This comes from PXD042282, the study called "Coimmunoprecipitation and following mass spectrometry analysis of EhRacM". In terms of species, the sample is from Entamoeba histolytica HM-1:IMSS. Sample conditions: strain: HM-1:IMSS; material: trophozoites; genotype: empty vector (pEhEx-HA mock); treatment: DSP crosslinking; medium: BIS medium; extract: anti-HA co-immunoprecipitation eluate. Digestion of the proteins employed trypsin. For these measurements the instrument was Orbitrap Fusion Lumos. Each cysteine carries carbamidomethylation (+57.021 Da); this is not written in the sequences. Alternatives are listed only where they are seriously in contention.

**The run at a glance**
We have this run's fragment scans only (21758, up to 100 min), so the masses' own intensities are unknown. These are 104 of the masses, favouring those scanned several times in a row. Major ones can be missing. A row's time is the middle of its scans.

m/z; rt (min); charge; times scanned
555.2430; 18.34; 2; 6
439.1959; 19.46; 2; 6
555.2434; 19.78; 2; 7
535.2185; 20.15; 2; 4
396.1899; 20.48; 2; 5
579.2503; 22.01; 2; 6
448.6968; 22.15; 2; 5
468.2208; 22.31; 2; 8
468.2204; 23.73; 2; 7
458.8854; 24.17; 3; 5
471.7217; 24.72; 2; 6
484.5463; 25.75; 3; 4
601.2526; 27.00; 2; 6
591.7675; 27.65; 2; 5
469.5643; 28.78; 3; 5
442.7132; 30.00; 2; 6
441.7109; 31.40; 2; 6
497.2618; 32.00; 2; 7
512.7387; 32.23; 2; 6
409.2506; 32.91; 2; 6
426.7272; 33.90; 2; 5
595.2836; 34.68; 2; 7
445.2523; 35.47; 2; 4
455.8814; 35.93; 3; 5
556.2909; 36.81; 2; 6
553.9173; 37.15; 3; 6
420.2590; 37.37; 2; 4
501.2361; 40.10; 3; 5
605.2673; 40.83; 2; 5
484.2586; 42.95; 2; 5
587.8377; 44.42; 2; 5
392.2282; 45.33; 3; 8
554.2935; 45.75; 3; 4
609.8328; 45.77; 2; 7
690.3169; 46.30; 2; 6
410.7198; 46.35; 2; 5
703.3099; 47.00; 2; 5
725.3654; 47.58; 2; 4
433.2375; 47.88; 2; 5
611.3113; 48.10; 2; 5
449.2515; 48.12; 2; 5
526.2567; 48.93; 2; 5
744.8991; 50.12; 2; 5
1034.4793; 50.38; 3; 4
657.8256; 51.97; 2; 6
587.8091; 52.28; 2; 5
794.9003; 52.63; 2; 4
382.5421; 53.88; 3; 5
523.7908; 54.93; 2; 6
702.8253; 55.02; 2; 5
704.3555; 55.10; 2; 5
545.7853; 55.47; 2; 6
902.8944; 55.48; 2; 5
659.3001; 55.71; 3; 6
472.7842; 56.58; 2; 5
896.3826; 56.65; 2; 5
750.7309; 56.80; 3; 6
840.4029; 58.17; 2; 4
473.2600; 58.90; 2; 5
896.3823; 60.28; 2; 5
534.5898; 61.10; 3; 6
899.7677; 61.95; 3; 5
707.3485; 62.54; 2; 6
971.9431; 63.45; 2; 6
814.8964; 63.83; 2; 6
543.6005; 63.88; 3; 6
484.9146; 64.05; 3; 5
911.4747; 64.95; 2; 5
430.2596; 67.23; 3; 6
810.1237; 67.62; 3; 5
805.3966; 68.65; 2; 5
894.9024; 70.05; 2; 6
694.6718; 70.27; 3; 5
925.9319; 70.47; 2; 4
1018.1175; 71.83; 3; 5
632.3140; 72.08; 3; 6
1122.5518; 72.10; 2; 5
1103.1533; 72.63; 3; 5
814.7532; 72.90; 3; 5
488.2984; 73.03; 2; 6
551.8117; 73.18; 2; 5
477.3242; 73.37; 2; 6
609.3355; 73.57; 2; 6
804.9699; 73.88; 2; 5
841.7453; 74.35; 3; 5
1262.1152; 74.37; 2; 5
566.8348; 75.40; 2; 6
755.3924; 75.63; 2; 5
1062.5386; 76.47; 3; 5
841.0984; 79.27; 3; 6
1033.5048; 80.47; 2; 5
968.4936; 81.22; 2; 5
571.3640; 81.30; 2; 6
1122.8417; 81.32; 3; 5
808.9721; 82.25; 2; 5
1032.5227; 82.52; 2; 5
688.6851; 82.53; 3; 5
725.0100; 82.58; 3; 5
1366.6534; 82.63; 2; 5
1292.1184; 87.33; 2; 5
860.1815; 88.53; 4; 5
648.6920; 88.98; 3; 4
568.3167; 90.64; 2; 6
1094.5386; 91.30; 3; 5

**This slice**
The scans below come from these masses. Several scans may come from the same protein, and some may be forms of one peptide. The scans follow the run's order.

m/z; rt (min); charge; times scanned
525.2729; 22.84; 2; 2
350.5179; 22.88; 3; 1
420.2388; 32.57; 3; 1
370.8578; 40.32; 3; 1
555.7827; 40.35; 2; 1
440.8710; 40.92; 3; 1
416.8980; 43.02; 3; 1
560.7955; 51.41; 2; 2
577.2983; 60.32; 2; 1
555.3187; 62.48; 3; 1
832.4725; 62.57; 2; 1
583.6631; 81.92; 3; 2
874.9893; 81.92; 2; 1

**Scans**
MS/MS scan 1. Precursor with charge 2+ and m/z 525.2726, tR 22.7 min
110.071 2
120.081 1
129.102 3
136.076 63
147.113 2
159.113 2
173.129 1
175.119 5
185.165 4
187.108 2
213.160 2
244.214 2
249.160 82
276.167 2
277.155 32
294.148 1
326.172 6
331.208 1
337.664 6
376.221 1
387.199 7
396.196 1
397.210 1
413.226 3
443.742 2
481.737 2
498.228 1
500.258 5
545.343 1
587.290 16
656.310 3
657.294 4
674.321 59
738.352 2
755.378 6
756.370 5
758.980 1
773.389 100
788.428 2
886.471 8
Identified fragments: 110.07 = immonium H, 136.08 = immonium Y, 159.11 = internal VS-CO, 175.12 = y1, 185.17 = internal IV-CO, 187.11 = internal VS, 213.16 = internal IV, 249.16 = a2, 276.17 = y2, 277.16 = b2, 294.15 = y5 2+, 337.66 = y6 2+, 376.22 = b3, 387.20 = y7 2+, 396.20 = y3-NH3, 413.23 = y3, 443.74 = y8 2+, 500.26 = y4, 587.29 = y5, 656.31 = y6-H2O, 657.29 = y6-NH3, 674.32 = y6, 755.38 = y7-H2O, 756.37 = b7-H2O, 773.39 = y7, 886.47 = y8
Possible identities:
- YIVSSSHTR (very high)
Protein: PPi-type phosphoenolpyruvate carboxykinase 1 (PEPCK1, C4LY96)

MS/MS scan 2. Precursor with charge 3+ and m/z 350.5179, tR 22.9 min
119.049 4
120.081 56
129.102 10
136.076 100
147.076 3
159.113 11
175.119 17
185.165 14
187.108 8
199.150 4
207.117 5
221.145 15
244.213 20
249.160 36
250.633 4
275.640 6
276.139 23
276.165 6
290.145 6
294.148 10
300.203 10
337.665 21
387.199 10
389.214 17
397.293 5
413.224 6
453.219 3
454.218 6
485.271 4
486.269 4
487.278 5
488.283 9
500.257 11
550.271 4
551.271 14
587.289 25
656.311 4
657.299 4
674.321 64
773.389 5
The same neutral mass as scan 1, in a different charge state and at about the same time. The peaks in common include scan 1's y3, y4, y5, y5 2+, y6, y6 2+, y7 and y7 2+.
Identified fragments: 136.08 = immonium Y, 159.11 = internal VS-CO, 175.12 = y1, 187.11 = internal VS, 207.12 = y3 2+, 249.16 = a2, 250.63 = y4 2+, 276.17 = y2, 294.15 = y5 2+, 337.67 = y6 2+, 387.20 = y7 2+, 413.22 = y3, 500.26 = y4, 587.29 = y5, 656.31 = y6-H2O, 657.30 = y6-NH3, 674.32 = y6, 773.39 = y7
Possible identities:
- YIVSSSHTR (very high)
Protein: PPi-type phosphoenolpyruvate carboxykinase 1 (PEPCK1, C4LY96)

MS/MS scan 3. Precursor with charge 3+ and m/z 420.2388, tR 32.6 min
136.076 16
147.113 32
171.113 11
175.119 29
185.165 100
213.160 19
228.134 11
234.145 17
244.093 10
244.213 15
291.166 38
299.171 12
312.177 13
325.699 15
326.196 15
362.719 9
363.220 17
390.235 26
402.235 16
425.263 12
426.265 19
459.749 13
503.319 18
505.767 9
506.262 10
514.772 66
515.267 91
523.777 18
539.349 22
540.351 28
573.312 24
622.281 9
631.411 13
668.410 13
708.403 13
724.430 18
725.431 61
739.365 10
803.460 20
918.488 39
Identified fragments: 147.11 = y1, 185.17 = a2, 213.16 = b2, 228.13 = internal VQ, 234.15 = y2, 244.09 = internal QD, 291.17 = y3, 390.24 = y4, 402.24 = y8 2+, 459.75 = y9 2+, 503.32 = y5, 514.77 = y10-H2O 2+, 515.27 = y10-NH3 2+, 523.78 = y10 2+, 573.31 = y11 2+, 631.41 = y6, 739.37 = b7-NH3, 803.46 = y8, 918.49 = y9
Possible identities:
- LVQDGDKLVGSK (very high)
Protein: PPi-type phosphoenolpyruvate carboxykinase 1 (PEPCK1, C4LY96)

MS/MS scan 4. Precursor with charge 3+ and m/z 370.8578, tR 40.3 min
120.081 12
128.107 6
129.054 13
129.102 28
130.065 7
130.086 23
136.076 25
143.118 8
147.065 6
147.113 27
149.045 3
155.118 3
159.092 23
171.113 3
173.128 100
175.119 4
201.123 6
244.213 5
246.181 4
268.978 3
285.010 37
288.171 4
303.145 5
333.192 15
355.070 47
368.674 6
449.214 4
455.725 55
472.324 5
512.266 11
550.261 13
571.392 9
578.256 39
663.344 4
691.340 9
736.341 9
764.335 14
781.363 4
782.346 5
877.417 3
Identified fragments: 129.10 = y1-H2O, 130.09 = y1-NH3, 136.08 = immonium Y, 147.11 = y1, 159.09 = immonium W, 173.13 = a2, 201.12 = b2, 333.19 = y2, 449.21 = internal YRE, 455.73 = y6 2+, 512.27 = y7 2+, 578.26 = internal YREE
Possible identities:
- SLYREEWK (very high)
Protein: PPi-type phosphoenolpyruvate carboxykinase 1 (PEPCK1, C4LY96)

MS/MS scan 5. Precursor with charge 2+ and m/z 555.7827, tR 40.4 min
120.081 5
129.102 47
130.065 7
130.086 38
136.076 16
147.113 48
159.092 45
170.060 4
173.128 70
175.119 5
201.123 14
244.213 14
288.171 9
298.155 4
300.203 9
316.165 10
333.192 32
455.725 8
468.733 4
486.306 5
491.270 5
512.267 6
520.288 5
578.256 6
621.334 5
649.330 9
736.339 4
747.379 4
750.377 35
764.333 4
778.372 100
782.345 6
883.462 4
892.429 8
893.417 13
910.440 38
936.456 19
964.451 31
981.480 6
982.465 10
The same neutral mass as scan 4, at another charge and at about the same time. Shared peaks include that scan's b2, y1, y2, y6 2+ and y7 2+.
Identified fragments: 129.10 = y1-H2O, 130.09 = y1-NH3, 136.08 = immonium Y, 147.11 = y1, 159.09 = immonium W, 173.13 = a2, 201.12 = b2, 316.17 = y2-NH3, 333.19 = y2, 455.73 = y6 2+, 512.27 = y7 2+, 520.29 = b4, 578.26 = internal YREE, 621.33 = a5, 649.33 = b5, 747.38 = y5, 750.38 = a6, 778.37 = b6, 892.43 = y6-H2O, 893.42 = y6-NH3, 910.44 = y6, 936.46 = a7, 964.45 = b7
Possible identities:
- SLYREEWK (very high)
Protein: PPi-type phosphoenolpyruvate carboxykinase 1 (PEPCK1, C4LY96)

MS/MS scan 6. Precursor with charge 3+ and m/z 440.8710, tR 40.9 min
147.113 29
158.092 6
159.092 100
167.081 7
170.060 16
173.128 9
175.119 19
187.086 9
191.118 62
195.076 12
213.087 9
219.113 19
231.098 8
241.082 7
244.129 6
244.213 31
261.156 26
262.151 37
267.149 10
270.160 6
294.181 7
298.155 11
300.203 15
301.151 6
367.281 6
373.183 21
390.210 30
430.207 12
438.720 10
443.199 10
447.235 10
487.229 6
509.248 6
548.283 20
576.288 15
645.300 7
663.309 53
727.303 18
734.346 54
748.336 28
Identified fragments: 158.09 = y1-NH3, 159.09 = immonium W, 175.12 = y1, 231.10 = a2, 241.08 = b2-H2O, 262.15 = y2, 301.15 = internal KGD, 373.18 = y3-NH3, 390.21 = y3, 430.21 = y7-NH3 2+, 438.72 = y7 2+, 487.23 = internal WKGD, 576.29 = y4, 727.30 = b6-H2O, 748.34 = y6
Possible identities:
- EEWKGDWQSR (very high)
Protein: PPi-type phosphoenolpyruvate carboxykinase 1 (PEPCK1, C4LY96)
Looks chimeric with: FADTWNK (2+), giving 147.11 = y1, 219.11 = b2, 261.16 = y2, 447.24 = y3, 548.28 = y4, 663.31 = y5, 734.35 = y6

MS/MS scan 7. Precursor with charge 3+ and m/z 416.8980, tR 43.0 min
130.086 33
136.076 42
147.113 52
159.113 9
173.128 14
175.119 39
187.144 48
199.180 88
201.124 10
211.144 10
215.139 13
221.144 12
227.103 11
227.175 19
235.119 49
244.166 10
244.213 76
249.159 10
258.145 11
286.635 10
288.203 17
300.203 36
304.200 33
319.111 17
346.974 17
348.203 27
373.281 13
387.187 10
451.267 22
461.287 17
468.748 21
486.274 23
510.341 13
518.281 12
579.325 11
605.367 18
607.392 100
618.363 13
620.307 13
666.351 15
Identified fragments: 136.08 = immonium Y, 175.12 = y1, 288.20 = y2, 451.27 = y3, 486.27 = b4, 579.33 = y4, 666.35 = y5
Possible identities:
- KM[+15.9949]PLPSQYLR (very high)
Protein: PPi-type phosphoenolpyruvate carboxykinase 1 (PEPCK1, C4LY96)

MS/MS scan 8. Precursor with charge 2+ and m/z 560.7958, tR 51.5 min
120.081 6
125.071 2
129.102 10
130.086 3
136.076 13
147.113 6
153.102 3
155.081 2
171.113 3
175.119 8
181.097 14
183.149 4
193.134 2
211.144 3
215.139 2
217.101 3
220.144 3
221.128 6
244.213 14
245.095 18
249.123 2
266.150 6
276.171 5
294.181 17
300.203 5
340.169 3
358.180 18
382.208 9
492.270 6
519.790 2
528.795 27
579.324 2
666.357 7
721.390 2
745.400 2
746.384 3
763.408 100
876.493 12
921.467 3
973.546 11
Compared with scan 7, the neutral mass is about 128.10 Da lighter. Shared peaks include scan 7's y1, y4 and y5. Shifted by that mass: that scan's b4 to 358.18 (b3 here).
Identified fragments: 136.08 = immonium Y, 175.12 = y1, 181.10 = b2-CH4SO, 183.15 = internal PL-CO, 211.14 = internal PL, 217.10 = a2, 245.10 = b2, 294.18 = b3-CH4SO, 340.17 = b3-H2O, 358.18 = b3, 382.21 = y6 2+, 528.80 = parent-CH4SO 2+, 579.32 = y4, 666.36 = y5, 745.40 = y6-H2O, 746.38 = y6-NH3, 763.41 = y6, 876.49 = y7, 973.55 = y8
Possible identities:
- M[+15.9949]PLPSQYLR (very high)
Protein: PPi-type phosphoenolpyruvate carboxykinase 1 (PEPCK1, C4LY96)

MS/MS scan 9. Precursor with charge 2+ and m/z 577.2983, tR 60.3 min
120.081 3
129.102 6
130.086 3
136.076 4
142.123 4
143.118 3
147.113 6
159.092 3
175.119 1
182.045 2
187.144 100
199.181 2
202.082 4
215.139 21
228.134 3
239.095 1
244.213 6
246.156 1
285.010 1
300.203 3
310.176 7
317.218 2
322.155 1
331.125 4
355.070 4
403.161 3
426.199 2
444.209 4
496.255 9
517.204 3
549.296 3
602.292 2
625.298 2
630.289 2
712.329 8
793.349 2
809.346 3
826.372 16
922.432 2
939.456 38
Identified fragments: 129.10 = y1-H2O, 130.09 = y1-NH3, 136.08 = immonium Y, 147.11 = y1, 159.09 = immonium W, 187.14 = a2, 202.08 = internal NS, 215.14 = b2, 228.13 = internal LN, 310.18 = y2, 331.13 = internal NSE, 403.16 = internal SEW, 444.21 = internal LNSE, 496.26 = y3, 517.20 = internal NSEW, 625.30 = y4, 712.33 = y5, 809.35 = y6-NH3, 826.37 = y6, 922.43 = y7-NH3, 939.46 = y7
Possible identities:
- TILNSEWYK (very high)
Protein: PPi-type phosphoenolpyruvate carboxykinase 1 (PEPCK1, C4LY96)

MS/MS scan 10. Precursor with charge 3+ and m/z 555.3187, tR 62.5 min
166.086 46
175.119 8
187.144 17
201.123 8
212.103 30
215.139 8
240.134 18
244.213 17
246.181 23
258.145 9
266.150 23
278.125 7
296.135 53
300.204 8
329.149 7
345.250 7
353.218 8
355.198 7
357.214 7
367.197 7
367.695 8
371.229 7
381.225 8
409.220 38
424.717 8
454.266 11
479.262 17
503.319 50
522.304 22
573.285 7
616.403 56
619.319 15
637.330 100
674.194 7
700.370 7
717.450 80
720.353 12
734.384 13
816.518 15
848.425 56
Identified fragments: 201.12 = internal VT, 212.10 = internal PN, 215.14 = y4-NH3 2+, 240.13 = internal GTV-H2O, 246.18 = y2, 258.15 = internal GTV, 278.13 = b3-H2O, 296.14 = b3, 345.25 = y3, 357.21 = internal GTVV, 367.70 = b7 2+, 371.23 = internal VTLG, 381.23 = a4, 409.22 = b4, 424.72 = b8 2+, 479.26 = internal HILD, 503.32 = y5, 522.30 = b5, 616.40 = y6, 619.32 = b6-H2O, 637.33 = b6, 717.45 = y7, 734.38 = b7, 816.52 = y8, 848.43 = b8
Possible identities:
- SAHILDPNVTLGTVVK (very high)
Protein: PPi-type phosphoenolpyruvate carboxykinase 1 (PEPCK1, C4LY96)

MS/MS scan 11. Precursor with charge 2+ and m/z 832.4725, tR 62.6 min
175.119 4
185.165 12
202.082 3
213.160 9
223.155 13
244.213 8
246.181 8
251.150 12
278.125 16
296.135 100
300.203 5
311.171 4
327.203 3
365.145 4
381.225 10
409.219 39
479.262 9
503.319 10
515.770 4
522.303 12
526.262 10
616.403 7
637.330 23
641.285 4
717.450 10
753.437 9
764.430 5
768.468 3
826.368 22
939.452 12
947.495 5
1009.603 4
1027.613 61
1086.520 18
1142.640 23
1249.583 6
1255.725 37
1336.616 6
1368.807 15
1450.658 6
Same neutral mass as scan 10, at another charge and at about the same time. Shared peaks include that scan's b3, b4, b5, b6, y2, y5, y6 and y7.
Identified fragments: 223.16 = internal HI-CO, 246.18 = y2, 251.15 = internal HI, 278.13 = b3-H2O, 296.14 = b3, 311.17 = internal PNV, 381.23 = a4, 409.22 = b4, 479.26 = internal HILD, 503.32 = y5, 515.77 = b10-H2O 2+, 522.30 = b5, 616.40 = y6, 637.33 = b6, 717.45 = y7, 753.44 = y14 2+, 947.50 = b9, 1009.60 = y10-H2O, 1027.61 = y10, 1142.64 = y11, 1255.73 = y12, 1368.81 = y13
Possible identities:
- SAHILDPNVTLGTVVK (very high)
Protein: PPi-type phosphoenolpyruvate carboxykinase 1 (PEPCK1, C4LY96)
Looks chimeric with: VLNSYFIGQDSTYR (2+), giving 175.12 = y1, 213.16 = b2, 327.20 = b3, 526.26 = y4, 641.29 = y5, 826.37 = y7, 939.45 = y8, 1086.52 = y9, 1249.58 = y10, 1336.62 = y11, 1450.66 = y12

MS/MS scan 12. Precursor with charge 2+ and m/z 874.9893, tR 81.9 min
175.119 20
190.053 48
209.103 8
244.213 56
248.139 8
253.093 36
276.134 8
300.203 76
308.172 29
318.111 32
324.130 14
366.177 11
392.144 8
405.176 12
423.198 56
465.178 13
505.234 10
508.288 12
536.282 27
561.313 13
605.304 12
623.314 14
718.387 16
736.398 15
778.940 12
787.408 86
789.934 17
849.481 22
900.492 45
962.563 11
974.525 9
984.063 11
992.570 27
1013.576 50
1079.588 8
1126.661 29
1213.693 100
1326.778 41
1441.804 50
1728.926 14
Identified fragments: 175.12 = y1, 209.10 = internal AH, 253.09 = internal HD, 308.17 = b3, 324.13 = internal AHD, 366.18 = internal HDI, 423.20 = b4, 508.29 = a5, 536.28 = b5, 561.31 = y4, 605.30 = b6-H2O, 623.31 = b6, 718.39 = b7-H2O, 736.40 = b7, 787.41 = y6, 789.93 = y13 2+, 849.48 = b8, 900.49 = y7, 962.56 = b9, 1013.58 = y8, 1126.66 = y9, 1213.69 = y10, 1326.78 = y11, 1441.80 = y12
Possible identities:
- VAHDISLLIPEIWSR (very high)
Protein: PPi-type phosphoenolpyruvate carboxykinase 1 (PEPCK1, C4LY96)

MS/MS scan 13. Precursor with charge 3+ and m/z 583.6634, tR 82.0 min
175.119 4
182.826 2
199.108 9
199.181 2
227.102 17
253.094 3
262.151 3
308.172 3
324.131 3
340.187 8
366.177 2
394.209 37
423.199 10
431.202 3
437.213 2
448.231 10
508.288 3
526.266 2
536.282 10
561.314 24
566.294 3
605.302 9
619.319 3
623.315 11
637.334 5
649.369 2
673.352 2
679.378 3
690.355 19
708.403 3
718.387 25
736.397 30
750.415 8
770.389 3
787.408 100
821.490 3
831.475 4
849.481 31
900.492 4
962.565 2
The same neutral mass as scan 12, at another charge and at about the same time. The peaks in common include that scan's b6, b7, b8, b9, y1, y4, y6 and y7.
Identified fragments: 175.12 = y1, 199.11 = internal PE-CO, 227.10 = internal PE, 253.09 = internal HD, 262.15 = y2, 308.17 = b3, 324.13 = internal AHD, 340.19 = internal IPE, 366.18 = internal HDI, 394.21 = y6 2+, 423.20 = b4, 431.20 = y3-NH3, 437.21 = internal AHDI, 448.23 = y3, 508.29 = a5, 526.27 = internal PEIW, 536.28 = b5, 561.31 = y4, 605.30 = b6-H2O, 623.32 = b6, 690.36 = y5, 708.40 = a7, 718.39 = b7-H2O, 736.40 = b7, 770.39 = y6-NH3, 787.41 = y6, 821.49 = a8, 831.48 = b8-H2O, 849.48 = b8, 900.49 = y7, 962.57 = b9
Possible identities:
- VAHDISLLIPEIWSR (very high)
Protein: PPi-type phosphoenolpyruvate carboxykinase 1 (PEPCK1, C4LY96)

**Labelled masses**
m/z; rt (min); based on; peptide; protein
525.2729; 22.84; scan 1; YIVSSSHTR; PEPCK1
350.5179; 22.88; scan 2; YIVSSSHTR; PEPCK1
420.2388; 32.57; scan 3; LVQDGDKLVGSK; PEPCK1
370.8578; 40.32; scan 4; SLYREEWK; PEPCK1
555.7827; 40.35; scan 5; SLYREEWK; PEPCK1
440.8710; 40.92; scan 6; EEWKGDWQSR; PEPCK1
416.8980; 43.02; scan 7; KM[+15.9949]PLPSQYLR; PEPCK1
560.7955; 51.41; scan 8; M[+15.9949]PLPSQYLR; PEPCK1
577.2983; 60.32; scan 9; TILNSEWYK; PEPCK1
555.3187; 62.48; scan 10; SAHILDPNVTLGTVVK; PEPCK1
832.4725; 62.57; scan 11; SAHILDPNVTLGTVVK; PEPCK1
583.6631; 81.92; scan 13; VAHDISLLIPEIWSR; PEPCK1
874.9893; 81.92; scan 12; VAHDISLLIPEIWSR; PEPCK1

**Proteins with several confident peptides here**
- Scans 1, 2, 3, 4, 5, 6, 7, 8, 9, 10, 11, 12 and 13: 9 peptides of PPi-type phosphoenolpyruvate carboxykinase 1 (PEPCK1, C4LY96). These scans cover residues 534-549, 581-594, 612-621, 756-776, 920-934 and 1069-1077 of its 1151 residues.